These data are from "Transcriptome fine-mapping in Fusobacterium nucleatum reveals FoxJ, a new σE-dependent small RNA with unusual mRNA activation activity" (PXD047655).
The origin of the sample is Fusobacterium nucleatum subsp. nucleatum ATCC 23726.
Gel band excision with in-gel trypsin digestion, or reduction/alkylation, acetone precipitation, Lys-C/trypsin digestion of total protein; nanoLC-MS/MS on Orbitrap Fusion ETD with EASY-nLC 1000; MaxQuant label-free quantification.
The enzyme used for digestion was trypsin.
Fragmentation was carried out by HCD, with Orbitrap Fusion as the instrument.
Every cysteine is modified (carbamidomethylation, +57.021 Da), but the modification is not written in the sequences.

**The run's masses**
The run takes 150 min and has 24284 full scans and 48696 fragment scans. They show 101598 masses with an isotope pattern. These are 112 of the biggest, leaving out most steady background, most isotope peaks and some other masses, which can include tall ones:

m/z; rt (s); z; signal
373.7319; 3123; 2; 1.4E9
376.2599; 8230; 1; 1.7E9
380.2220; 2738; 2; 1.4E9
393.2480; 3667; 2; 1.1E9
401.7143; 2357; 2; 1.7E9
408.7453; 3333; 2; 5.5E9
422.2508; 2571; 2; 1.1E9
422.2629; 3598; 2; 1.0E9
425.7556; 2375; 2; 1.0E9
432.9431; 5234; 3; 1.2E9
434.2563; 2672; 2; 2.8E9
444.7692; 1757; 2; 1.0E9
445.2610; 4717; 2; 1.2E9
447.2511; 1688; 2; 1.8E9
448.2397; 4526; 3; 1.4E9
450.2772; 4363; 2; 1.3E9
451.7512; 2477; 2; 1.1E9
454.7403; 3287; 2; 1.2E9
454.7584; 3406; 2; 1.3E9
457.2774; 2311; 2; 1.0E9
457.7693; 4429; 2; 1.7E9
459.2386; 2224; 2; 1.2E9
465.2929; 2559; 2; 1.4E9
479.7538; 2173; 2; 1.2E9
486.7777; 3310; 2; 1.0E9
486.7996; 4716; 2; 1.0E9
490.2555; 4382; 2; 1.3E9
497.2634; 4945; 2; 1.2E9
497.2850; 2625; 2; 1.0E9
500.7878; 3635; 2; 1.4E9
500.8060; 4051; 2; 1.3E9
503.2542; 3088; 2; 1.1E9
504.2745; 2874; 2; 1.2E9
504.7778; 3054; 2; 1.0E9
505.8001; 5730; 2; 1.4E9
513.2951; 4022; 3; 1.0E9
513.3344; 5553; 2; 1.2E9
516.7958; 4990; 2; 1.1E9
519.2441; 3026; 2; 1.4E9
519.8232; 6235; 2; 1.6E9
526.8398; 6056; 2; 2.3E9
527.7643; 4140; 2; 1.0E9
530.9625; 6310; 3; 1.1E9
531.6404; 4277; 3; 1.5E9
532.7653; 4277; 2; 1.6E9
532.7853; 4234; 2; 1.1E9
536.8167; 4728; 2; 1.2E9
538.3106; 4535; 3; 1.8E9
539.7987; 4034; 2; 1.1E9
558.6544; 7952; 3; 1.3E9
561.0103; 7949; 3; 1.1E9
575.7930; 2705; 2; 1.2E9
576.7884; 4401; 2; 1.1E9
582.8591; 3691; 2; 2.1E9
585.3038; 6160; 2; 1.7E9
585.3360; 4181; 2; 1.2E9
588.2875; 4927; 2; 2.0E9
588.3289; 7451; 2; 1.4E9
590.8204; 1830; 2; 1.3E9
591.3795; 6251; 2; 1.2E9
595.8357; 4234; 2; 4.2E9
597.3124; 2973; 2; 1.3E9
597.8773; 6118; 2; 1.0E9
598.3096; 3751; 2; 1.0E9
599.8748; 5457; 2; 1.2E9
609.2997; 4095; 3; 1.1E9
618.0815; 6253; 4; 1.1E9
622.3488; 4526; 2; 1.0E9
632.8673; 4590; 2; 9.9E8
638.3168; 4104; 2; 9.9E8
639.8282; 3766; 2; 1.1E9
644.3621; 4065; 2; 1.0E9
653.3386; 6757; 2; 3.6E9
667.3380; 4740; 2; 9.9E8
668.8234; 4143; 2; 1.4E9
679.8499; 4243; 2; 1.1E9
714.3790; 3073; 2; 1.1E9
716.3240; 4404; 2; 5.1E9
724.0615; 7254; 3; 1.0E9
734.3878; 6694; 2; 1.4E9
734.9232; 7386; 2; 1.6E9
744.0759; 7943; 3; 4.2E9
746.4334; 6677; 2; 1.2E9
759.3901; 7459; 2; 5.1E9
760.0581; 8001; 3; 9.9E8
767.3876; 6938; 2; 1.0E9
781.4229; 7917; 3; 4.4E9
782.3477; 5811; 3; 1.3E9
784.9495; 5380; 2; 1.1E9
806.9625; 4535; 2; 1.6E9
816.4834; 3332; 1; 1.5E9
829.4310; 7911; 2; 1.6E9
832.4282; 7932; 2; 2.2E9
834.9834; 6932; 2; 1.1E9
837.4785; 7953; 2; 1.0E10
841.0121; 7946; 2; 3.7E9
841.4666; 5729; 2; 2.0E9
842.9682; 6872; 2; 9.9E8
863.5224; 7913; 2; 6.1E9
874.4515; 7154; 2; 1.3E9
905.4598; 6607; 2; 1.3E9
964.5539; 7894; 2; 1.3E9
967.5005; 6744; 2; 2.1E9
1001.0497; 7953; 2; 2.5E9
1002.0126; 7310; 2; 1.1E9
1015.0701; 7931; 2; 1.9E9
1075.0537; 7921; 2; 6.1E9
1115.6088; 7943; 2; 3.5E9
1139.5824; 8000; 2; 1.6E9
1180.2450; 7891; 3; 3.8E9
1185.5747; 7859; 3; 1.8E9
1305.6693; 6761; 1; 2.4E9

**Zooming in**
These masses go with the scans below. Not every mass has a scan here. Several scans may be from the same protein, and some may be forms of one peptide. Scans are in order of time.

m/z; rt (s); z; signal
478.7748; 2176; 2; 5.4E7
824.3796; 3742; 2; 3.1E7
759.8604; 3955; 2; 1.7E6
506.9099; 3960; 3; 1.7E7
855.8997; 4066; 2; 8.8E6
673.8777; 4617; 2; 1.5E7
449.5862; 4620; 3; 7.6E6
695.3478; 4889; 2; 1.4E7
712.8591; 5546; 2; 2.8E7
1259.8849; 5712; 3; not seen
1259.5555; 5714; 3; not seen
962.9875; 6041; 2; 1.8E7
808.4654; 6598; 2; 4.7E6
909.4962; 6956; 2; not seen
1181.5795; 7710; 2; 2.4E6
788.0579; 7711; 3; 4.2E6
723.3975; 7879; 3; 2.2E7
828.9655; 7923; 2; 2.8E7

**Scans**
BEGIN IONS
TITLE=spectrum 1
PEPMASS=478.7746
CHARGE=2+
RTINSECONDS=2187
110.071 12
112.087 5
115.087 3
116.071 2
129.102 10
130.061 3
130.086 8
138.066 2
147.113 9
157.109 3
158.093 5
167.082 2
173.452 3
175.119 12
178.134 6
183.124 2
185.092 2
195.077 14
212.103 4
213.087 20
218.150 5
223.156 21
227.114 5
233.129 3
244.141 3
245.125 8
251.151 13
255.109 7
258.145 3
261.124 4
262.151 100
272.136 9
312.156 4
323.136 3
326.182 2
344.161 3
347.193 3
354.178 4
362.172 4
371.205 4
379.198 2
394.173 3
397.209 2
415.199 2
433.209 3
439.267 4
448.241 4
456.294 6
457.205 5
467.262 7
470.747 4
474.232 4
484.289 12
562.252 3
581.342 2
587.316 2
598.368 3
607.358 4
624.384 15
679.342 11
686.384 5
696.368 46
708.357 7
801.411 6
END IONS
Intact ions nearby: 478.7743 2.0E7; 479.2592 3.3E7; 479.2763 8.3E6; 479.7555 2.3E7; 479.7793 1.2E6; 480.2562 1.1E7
Annotated peaks: -
Top candidate: no reliable match
A peptide near this m/z would explain some peaks: RDVLPDSR, charge 2, m/z 479.26; its peaks: y1 175.12, y2 262.15, b2 272.14, b3 371.21, y4 474.23, b4 484.29, b5 581.34, y5 587.32, y6 686.38, b6 696.37, y7 801.41

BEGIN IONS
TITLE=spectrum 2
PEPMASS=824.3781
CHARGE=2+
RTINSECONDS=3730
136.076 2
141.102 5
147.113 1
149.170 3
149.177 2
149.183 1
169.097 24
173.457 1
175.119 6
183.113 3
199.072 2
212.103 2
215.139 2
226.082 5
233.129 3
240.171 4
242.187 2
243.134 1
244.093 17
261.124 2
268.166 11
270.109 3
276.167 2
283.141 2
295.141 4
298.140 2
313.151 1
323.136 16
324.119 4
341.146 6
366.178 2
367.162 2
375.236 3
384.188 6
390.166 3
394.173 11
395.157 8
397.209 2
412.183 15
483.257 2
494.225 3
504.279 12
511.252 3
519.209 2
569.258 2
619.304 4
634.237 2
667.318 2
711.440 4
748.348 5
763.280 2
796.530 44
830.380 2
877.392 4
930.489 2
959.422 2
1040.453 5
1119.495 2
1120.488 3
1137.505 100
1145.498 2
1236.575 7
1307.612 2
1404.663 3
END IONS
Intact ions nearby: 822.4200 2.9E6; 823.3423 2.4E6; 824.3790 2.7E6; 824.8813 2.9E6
Annotated peaks:
mz,ion
175.12,y1 +R
276.17,y2 +T
375.24,y3 +V
504.28,y4 +E
619.30,y5 +D
748.35,y6 +E
877.39,y7 +E
1040.45,y8 +Y
1137.51,y9 +P
569.26,y9^2+
1236.58,y10 +V
1307.61,y11 +A
1404.66,y12 +P
244.09,b2 +EN
341.15,b3 +P
412.18,b4 +A
511.25,b5 +V
1119.50,y9-H2O
1120.49,y9-NH3
226.08,b2-H2O
323.14,b3-H2O
324.12,b3-NH3
394.17,b4-H2O
395.16,b4-NH3
494.23,b5-NH3
313.15,a3
384.19,a4
483.26,a5
141.10,int(PA-CO)
169.10,int(PA)
212.10,int(NP)
233.13,int(PY-CO)
261.12,int(PY)
268.17,int(PAV)
283.14,int(NPA)
390.17,int(PYE)
519.21,int(PYEE)
634.24,int(PYEED)
763.28,int(PYEEDE)
136.08,imm Y
Top candidate: ENPAVPYEEDEVTR (confidence 0.99)
Protein: Ethanolamine ammonia-lyase large subunit (eutB, D5RF38)

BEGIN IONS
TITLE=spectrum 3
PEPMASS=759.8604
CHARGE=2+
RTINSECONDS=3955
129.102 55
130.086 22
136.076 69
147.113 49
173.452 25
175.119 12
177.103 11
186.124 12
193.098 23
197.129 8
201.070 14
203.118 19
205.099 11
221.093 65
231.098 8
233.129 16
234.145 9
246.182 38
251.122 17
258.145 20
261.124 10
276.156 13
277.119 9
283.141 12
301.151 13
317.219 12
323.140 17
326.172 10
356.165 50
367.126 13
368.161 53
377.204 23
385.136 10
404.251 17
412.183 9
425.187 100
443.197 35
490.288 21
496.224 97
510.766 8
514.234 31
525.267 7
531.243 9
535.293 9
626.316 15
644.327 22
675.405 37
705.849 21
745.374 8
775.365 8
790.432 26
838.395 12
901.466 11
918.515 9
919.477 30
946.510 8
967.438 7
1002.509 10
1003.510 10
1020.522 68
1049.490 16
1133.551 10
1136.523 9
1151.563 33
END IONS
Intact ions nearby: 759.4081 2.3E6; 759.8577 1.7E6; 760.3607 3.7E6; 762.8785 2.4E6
Annotated peaks:
mz,ion
147.11,y1 +K
276.16,y2 +E
377.20,y3 +T
490.29,y4 +L
675.41,y6 +GK
790.43,y7 +D
919.48,y8 +E
1020.52,y9 +T
510.77,y9^2+
1151.56,y10 +M
221.09,b2 +YG
368.16,b3 +F
129.10,y1-H2O
130.09,y1-NH3
258.15,y2-H2O
901.47,y8-H2O
1002.51,y9-H2O
1133.55,y10-H2O
193.10,a2
177.10,int(GF-CO)
186.12,int(GK)
205.10,int(GF)
231.10,int(TE)
301.15,int(DGK)
136.08,imm Y
1003.51,y9-H2O isotope
Top candidate: YGFMTEDGKLTEK (confidence 0.99)
Protein: Ethanolamine ammonia-lyase large subunit (eutB, D5RF38)

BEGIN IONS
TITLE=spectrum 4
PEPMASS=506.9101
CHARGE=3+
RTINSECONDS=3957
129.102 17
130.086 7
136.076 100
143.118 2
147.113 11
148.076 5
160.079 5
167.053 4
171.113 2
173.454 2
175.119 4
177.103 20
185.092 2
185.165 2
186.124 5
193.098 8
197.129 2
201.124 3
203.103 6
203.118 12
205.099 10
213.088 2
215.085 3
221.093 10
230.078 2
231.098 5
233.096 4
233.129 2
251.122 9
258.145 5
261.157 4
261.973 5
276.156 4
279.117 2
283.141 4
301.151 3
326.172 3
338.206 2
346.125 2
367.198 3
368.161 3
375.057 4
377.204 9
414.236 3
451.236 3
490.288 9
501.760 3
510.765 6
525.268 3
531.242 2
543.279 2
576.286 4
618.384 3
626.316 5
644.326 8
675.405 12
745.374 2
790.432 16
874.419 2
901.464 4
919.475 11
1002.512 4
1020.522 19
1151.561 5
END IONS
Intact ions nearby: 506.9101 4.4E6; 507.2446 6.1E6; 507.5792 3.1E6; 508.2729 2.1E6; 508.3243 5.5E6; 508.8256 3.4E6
Same neutral mass as scan 3, in a different charge state and at about the same time. Recurring here: that scan's y3, y4, y6, y7, y8, y9, y9^2+ and y10.
Annotated peaks:
mz,ion
147.11,y1 +K
276.16,y2 +E
377.20,y3 +T
490.29,y4 +L
618.38,y5 +K
675.41,y6 +G
338.21,y6^2+
790.43,y7 +D
919.48,y8 +E
1020.52,y9 +T
510.77,y9^2+
1151.56,y10 +M
576.29,y10^2+
221.09,b2 +YG
368.16,b3 +F
129.10,y1-H2O
130.09,y1-NH3
258.15,y2-H2O
901.46,y8-H2O
451.24,y8-H2O^2+
1002.51,y9-H2O
501.76,y9-H2O^2+
193.10,a2
177.10,int(GF-CO)
186.12,int(GK)
203.10,int(TE-CO)
205.10,int(GF)
213.09,int(TE-H2O)
215.09,int(MT-H2O)
231.10,int(TE)
233.10,int(MT)
251.12,int(FM-CO)
279.12,int(FM)
301.15,int(DGK)
346.13,int(TED)
414.24,int(DGKL)
136.08,imm Y
Top candidate: YGFMTEDGKLTEK (confidence 0.99)
Protein: Ethanolamine ammonia-lyase large subunit (eutB, D5RF38)

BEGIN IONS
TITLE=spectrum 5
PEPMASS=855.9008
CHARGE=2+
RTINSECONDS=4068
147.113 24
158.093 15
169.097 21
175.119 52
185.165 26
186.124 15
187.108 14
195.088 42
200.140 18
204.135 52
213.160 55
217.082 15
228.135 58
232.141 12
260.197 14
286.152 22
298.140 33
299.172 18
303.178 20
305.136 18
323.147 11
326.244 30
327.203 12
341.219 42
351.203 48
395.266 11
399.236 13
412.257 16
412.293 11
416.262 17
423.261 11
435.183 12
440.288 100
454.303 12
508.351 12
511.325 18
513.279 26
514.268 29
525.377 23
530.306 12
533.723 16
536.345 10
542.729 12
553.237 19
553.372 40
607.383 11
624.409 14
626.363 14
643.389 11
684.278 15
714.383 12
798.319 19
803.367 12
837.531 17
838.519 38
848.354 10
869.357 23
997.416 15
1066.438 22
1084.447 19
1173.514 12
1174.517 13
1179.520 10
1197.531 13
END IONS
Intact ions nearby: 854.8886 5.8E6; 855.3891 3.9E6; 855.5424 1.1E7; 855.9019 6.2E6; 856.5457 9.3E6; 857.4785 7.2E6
Annotated peaks:
mz,ion
147.11,y1 +K
204.14,y2 +G
351.20,y3 +F
514.27,y4 +Y
714.38,y6 +SL
195.09,b2 +HG
323.15,b3 +Q
553.24,b5 +TE
684.28,b6 +M
798.32,b7 +N
869.36,b8 +A
435.18,b8^2+
997.42,b9 +Q
1084.45,b10 +S
542.73,b10^2+
1197.53,b11 +L
186.12,y2-H2O
187.11,y2-NH3
305.14,b3-H2O
1066.44,b10-H2O
533.72,b10-H2O^2+
1179.52,b11-H2O
Top candidate: HGQTEMNAQSLYFGK (confidence 0.99)
Protein: Phosphoglycerate mutase family protein (HMPREF0397_1587, D5REF2)

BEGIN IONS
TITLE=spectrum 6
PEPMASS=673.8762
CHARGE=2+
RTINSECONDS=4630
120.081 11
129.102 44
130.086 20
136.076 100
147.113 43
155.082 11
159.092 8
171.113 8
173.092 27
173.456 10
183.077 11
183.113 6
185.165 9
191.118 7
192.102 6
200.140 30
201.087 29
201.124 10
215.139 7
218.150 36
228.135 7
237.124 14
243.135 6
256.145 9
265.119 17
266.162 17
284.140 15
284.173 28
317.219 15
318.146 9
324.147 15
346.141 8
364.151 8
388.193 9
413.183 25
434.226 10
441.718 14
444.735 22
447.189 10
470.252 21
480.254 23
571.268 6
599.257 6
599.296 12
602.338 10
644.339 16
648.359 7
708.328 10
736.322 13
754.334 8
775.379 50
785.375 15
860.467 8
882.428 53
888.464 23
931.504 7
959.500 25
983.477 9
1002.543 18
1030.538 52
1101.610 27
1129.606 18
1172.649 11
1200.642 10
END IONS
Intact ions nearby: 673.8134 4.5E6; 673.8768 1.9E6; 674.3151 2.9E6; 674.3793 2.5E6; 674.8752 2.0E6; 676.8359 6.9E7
Annotated peaks:
mz,ion
147.11,y1 +K
218.15,y2 +A
317.22,y3 +V
644.34,b6
775.38,b7 +M
388.19,b7^2+
888.46,b8 +I
444.74,b8^2+
959.50,b9 +A
480.25,b9^2+
1030.54,b10 +A
1129.61,b11 +V
1200.64,b12 +A
129.10,y1-H2O
130.09,y1-NH3
200.14,y2-H2O
201.12,y2-NH3
860.47,a8
931.50,a9
1002.54,a10
1101.61,a11
1172.65,a12
Top candidate: RGLTSEMIAAVAK (confidence 0.99)
Protein: Ethanolamine ammonia-lyase large subunit (eutB, D5RF38)
Likely co-fragmented peptide: EAYTPWEWHK, charge 2, m/z 673.81; its peaks: b2 201.09, y2 284.17, b3 364.15, y3 470.25, y4 599.30, y5 785.38, y6 882.43, y7 983.48

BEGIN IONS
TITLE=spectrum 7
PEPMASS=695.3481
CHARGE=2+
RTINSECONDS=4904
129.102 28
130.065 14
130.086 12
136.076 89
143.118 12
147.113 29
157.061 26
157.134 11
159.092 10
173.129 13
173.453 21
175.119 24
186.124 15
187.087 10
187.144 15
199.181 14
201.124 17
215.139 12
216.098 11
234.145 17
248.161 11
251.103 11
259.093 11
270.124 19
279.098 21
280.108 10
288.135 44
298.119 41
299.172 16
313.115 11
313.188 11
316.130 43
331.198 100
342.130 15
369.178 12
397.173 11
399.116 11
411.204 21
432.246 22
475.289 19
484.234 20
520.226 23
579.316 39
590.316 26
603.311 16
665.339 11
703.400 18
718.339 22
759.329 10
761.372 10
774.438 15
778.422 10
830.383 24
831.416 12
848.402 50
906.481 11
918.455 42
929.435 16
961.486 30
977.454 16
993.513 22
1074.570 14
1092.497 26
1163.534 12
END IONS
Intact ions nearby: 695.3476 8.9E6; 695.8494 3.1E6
Annotated peaks:
mz,ion
147.11,y1 +K
234.15,y2 +S
331.20,y3 +P
432.25,y4 +T
761.37,y7 +EEA
848.40,y8 +S
961.49,y9 +L
1074.57,y10 +L
316.13,b2 +EW
129.10,y1-H2O
130.09,y1-NH3
313.19,y3-H2O
298.12,b2-H2O
411.20,b3-H2O
288.14,a2
159.09,imm W
Top candidate: EWLLSEEATPSK (confidence 0.99)
Protein: Ethanolamine ammonia-lyase large subunit (eutB, D5RF38)

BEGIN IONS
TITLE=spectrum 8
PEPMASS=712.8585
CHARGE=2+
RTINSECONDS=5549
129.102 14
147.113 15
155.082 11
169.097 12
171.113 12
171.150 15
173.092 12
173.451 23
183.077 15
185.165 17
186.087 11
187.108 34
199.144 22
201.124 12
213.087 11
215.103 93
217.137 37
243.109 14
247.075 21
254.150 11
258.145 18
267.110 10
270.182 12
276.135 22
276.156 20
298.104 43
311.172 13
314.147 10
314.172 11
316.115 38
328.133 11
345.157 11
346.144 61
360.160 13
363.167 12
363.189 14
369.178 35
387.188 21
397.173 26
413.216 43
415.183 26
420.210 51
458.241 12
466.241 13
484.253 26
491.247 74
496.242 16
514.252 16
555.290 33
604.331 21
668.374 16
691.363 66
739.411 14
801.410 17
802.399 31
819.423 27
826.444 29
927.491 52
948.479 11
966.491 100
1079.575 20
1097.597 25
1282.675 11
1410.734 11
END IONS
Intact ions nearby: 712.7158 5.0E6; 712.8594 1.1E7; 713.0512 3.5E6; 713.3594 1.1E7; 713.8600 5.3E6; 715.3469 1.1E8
Annotated peaks:
mz,ion
147.11,y1 +K
276.16,y2 +E
363.19,y3 +S
420.21,y4 +G
491.25,y5 +A
604.33,y6 +I
691.36,y7 +S
819.42,y8 +Q
966.49,y9 +F
1079.58,y10 +I
215.10,b2 +VD
346.14,b3 +M
129.10,y1-H2O
258.15,y2-H2O
801.41,y8-H2O
802.40,y8-NH3
948.48,y9-H2O
328.13,b3-H2O
187.11,a2
201.12,int(SI)
247.08,int(DM)
276.14,int(FQ)
345.16,int(FQS-H2O)
360.16,int(DMI)
363.17,int(FQS)
Top candidate: VDMIFQSIAGSEK (confidence 0.99)
Protein: Ethanolamine ammonia-lyase large subunit (eutB, D5RF38)
Likely co-fragmented peptide: EADVVVIGAGGAGLTSAIAAHEK, charge 3, m/z 712.72; its peaks: b3 316.12, y3 413.22, b4 415.18, y4 484.25, b5 514.25, y5 555.29, y6 668.37, y7 739.41, y8 826.44, y9 927.49, y11 1097.60, y14 1282.68, y16 1410.73

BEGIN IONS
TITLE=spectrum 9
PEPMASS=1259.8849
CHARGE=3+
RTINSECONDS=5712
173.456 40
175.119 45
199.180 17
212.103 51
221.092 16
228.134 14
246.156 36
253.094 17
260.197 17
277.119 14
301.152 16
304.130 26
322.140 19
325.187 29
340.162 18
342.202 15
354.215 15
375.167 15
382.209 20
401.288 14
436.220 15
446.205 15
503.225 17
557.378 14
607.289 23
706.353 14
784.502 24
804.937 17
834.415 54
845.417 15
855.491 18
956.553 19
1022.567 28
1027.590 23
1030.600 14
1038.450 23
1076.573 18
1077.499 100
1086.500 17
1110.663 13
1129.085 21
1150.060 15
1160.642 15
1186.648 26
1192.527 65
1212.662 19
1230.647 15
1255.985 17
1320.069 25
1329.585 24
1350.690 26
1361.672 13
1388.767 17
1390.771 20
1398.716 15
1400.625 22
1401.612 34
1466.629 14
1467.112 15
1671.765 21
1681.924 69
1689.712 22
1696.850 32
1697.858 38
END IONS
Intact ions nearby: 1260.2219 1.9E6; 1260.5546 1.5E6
Annotated peaks:
mz,ion
175.12,y1 +R
246.16,y2 +A
607.29,y5 +TME
706.35,y6 +V
834.42,y7 +Q
1077.50,y10 +GAD
1192.53,y11 +N[Deamidated]
1329.59,y12 +H
1400.63,y13 +A
1689.71,y16 +SSD
1038.45,y20^2+
1466.63,y27^2+
221.09,b2 +YG
322.14,b3 +T
845.42,b9
304.13,b3-H2O
375.17,b4-H2O
446.21,b5-H2O
503.23,b6-H2O
301.15,int(GTAA)
325.19,int(PNI)
340.16,int(AGPN)
382.21,int(GPNI)
Top candidate: YGTAAGPNIMYFETGQGSELSSDAHN[Deamidated]GADQVTMEAR selected as M+1 (confidence 0.90)
Protein: Ethanolamine ammonia-lyase large subunit (eutB, D5RF38)

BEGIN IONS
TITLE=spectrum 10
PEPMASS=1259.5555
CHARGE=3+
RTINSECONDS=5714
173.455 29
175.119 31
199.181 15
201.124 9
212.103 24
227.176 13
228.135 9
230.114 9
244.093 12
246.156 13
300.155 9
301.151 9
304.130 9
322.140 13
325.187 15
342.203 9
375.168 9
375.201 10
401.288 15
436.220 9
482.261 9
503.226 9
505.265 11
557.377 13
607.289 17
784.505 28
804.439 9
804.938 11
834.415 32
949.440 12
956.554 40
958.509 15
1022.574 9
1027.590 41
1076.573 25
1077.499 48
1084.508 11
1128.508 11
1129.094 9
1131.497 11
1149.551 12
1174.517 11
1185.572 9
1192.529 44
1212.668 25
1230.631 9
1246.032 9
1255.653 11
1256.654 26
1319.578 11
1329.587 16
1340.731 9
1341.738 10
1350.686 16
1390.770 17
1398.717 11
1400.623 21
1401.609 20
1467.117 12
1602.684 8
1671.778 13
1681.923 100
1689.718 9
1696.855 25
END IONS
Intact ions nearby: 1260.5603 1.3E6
Annotated peaks:
mz,ion
175.12,y1 +R
246.16,y2 +A
375.20,y3 +E
607.29,y5 +TM
834.42,y7 +QV
949.44,y8 +D
1077.50,y10 +GA
1192.53,y11 +N[Deamidated]
1329.59,y12 +H
1400.62,y13 +A
1602.68,y15 +SD
1689.72,y16 +S
1246.03,y24^2+
1319.58,y25^2+ +F
322.14,b3 +YGT
1174.52,y11-H2O
304.13,b3-H2O
375.17,b4-H2O
503.23,b6-H2O
212.10,int(GTA-H2O)
230.11,int(GTA)
244.09,int(N[Deamidated]GA)
301.15,int(GTAA)
325.19,int(PNI)
Top candidate: YGTAAGPNIMYFETGQGSELSSDAHN[Deamidated]GADQVTMEAR (confidence 0.90)
Protein: Ethanolamine ammonia-lyase large subunit (eutB, D5RF38)

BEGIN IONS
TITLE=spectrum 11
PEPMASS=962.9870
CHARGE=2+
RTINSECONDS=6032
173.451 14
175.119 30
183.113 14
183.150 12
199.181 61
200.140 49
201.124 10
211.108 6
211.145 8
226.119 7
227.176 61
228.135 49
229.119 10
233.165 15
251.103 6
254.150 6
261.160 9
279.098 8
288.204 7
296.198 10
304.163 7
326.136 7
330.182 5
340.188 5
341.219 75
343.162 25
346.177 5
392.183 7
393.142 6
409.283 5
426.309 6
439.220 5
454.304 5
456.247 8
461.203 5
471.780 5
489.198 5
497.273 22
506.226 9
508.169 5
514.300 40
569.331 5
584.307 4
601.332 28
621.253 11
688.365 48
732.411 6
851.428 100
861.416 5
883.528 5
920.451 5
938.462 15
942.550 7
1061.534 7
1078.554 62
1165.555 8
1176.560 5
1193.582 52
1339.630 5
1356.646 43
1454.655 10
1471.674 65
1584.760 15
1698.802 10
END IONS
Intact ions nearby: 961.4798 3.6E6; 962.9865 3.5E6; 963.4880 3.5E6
Annotated peaks:
mz,ion
175.12,y1 +R
304.16,y2 +E
514.30,y4 +PL
601.33,y5 +S
688.37,y6 +S
851.43,y7 +Y
1078.55,y9 +NI
1193.58,y10 +D
1356.65,y11 +Y
1471.67,y12 +D
1584.76,y13 +I
1698.80,y14 +N
227.18,b2 +LL
341.22,b3 +N
454.30,b4 +I
569.33,b5 +D
497.27,y4-NH3
584.31,y5-NH3
1061.53,y9-NH3
1176.56,y10-NH3
1339.63,y11-NH3
1454.66,y12-NH3
199.18,a2
426.31,a4
183.15,int(PL-CO)
200.14,int(LN-CO)
201.12,int(ID-CO)
211.15,int(PL)
228.14,int(LN)
229.12,int(ID)
251.10,int(YS)
279.10,int(DY)
340.19,int(PLE)
343.16,int(NID)
392.18,int(IDY)
393.14,int(YDN)
456.25,int(LNID)
506.23,int(NIDY)
508.17,int(DYDN)
Top candidate: LLNIDYDNIYSSPLER (confidence 0.99)
Protein: Phosphoglycerate mutase family protein (HMPREF0397_1587, D5REF2)

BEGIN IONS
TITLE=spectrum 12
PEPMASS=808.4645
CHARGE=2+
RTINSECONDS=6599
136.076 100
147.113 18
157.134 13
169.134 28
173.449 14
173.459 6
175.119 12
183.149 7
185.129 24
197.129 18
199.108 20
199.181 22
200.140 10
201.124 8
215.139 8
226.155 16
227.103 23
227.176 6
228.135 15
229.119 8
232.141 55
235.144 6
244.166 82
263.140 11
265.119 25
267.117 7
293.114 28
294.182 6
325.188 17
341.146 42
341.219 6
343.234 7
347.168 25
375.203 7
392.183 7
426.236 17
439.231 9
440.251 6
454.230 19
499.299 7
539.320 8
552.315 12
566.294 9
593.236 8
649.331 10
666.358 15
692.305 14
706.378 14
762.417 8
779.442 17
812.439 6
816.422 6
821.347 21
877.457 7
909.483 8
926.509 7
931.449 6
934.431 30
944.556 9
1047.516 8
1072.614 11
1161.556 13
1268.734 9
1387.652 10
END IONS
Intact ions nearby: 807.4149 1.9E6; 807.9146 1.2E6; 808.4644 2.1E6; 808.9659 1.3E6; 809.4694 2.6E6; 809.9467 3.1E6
Annotated peaks:
mz,ion
147.11,y1 +K
244.17,y2 +P
343.23,y3 +V
944.56,y8
1072.61,y9 +Q
1268.73,y11 +PV
185.13,b2 +IA
226.16,y2-H2O
157.13,a2
325.19,int(PVQ)
341.22,int(LNI)
375.20,int(NIF)
439.23,int(PVQN)
552.32,int(PVQNL)
666.36,int(PVQNLN)
136.08,imm Y
Top candidate: IAYPVQNLNIFVPK (confidence 0.99)
Protein: peptidoglycan glycosyltransferase (pbpC, D5RAI9)

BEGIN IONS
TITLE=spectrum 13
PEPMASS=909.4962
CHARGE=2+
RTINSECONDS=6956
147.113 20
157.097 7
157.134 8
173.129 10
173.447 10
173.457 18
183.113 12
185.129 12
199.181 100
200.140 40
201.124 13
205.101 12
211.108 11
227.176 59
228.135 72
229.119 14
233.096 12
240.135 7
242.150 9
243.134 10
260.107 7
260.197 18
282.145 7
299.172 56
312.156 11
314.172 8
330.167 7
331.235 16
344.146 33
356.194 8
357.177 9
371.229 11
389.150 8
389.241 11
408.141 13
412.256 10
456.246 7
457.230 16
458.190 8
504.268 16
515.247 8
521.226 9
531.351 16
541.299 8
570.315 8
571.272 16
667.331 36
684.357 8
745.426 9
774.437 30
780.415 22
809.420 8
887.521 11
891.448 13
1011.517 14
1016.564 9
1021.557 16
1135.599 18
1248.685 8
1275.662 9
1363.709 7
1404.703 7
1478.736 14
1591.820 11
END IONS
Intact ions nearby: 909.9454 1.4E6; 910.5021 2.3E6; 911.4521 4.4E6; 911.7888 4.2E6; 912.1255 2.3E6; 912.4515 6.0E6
Annotated peaks:
mz,ion
147.11,y1 +K
260.20,y2 +I
389.24,y3 +E
504.27,y4 +D
667.33,y5 +Y
780.42,y6 +I
1021.56,y8 +LQ
1135.60,y9 +N
1248.69,y10 +L
1363.71,y11 +D
1478.74,y12 +D
1591.82,y13 +I
227.18,b2 +II
570.32,b5 +IDD
371.23,y3-H2O
891.45,y7-NH3
199.18,a2
344.15,int(IDD)
356.19,int(NLQ)
408.14,int(YDE)
456.25,int(DLNL)
457.23,int(IIDD)
458.19,int(DDLN)
521.23,int(IYDE)
Top candidate: IIIDDLNLQIYDEIK (confidence 0.99)
Protein: Ethanolamine ammonia-lyase large subunit (eutB, D5RF38)

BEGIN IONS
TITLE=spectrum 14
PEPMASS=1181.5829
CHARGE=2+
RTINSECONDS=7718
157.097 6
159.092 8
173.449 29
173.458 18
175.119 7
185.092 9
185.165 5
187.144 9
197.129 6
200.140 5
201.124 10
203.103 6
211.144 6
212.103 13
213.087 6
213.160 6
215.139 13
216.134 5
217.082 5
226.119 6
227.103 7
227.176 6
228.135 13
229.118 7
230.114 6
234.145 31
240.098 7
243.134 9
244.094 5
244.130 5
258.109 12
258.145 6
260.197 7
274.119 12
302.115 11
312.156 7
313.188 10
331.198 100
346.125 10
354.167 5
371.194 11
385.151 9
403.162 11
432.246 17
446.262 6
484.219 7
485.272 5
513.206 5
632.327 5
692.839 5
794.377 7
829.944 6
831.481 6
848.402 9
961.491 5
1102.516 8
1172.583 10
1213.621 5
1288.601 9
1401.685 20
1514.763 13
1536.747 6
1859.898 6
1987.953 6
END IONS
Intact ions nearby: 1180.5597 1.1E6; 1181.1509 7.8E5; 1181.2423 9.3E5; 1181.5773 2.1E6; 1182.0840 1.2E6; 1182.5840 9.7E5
Against scan 7, this peptide measures about 972.47 Da heavier. Shared peaks include that scan's y2, y3, y4, y8 and y9. Shifted by that mass: scan 7's b2 to 1288.60 (b10 here).
Annotated peaks:
mz,ion
234.15,y2 +SK
331.20,y3 +P
432.25,y4 +T
632.33,y6 +EA
848.40,y8 +SE
961.49,y9 +L
829.94,y14^2+
302.12,b2 +DW
403.16,b3 +T
1102.52,b9
1288.60,b10 +W
1401.69,b11 +L
1514.76,b12 +L
1859.90,b15 +SEE
216.13,y2-H2O
313.19,y3-H2O
485.27,y5-H2O
385.15,b3-H2O
484.22,b4-H2O
692.84,b11-NH3^2+
274.12,a2
1172.58,precursor-H2O^2+
157.10,int(PS-CO)
185.09,int(PS)
201.12,int(TV)
217.08,int(SE)
227.18,int(LL)
229.12,int(DL)
346.13,int(SEE)
159.09,imm W
Top candidate: DWTVSDLREWLLSEEATPSK (confidence 0.99)
Protein: Ethanolamine ammonia-lyase large subunit (eutB, D5RF38)

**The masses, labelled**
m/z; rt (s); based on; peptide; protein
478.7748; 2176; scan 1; unknown; -
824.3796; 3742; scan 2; ENPAVPYEEDEVTR; eutB
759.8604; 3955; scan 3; YGFMTEDGKLTEK; eutB
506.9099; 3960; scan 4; YGFMTEDGKLTEK; eutB
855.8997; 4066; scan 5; HGQTEMNAQSLYFGK; Phosphoglycerate mutase family protein (D5REF2)
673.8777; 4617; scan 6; RGLTSEMIAAVAK; eutB
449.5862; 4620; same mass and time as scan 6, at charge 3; RGLTSEMIAAVAK; eutB
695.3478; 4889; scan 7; EWLLSEEATPSK; eutB
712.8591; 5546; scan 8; VDMIFQSIAGSEK; eutB
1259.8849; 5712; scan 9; YGTAAGPNIMYFETGQGSELSSDAHN[Deamidated]GADQVTMEAR selected as M+1; eutB
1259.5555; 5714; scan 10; YGTAAGPNIMYFETGQGSELSSDAHN[Deamidated]GADQVTMEAR; eutB
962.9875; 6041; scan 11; LLNIDYDNIYSSPLER; Phosphoglycerate mutase family protein (D5REF2)
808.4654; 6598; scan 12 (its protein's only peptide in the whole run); IAYPVQNLNIFVPK; pbpC (rests on one peptide)
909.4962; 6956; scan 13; IIIDDLNLQIYDEIK; eutB
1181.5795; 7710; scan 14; DWTVSDLREWLLSEEATPSK; eutB
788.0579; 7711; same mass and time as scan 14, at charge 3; DWTVSDLREWLLSEEATPSK; eutB
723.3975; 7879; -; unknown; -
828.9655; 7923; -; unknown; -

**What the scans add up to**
- Scans 2, 3, 4, 6, 7, 8, 9, 10, 13 and 14: 8 peptides of Ethanolamine ammonia-lyase large subunit (eutB, D5RF38). These scans cover residues 37-85, 91-103, 217-229, 251-286 and 410-422 of its 431 residues.
- Scans 5 and 11: 2 peptides of Phosphoglycerate mutase family protein (HMPREF0397_1587, D5REF2). These scans cover residues 9-23 and 43-58 of its 191 residues.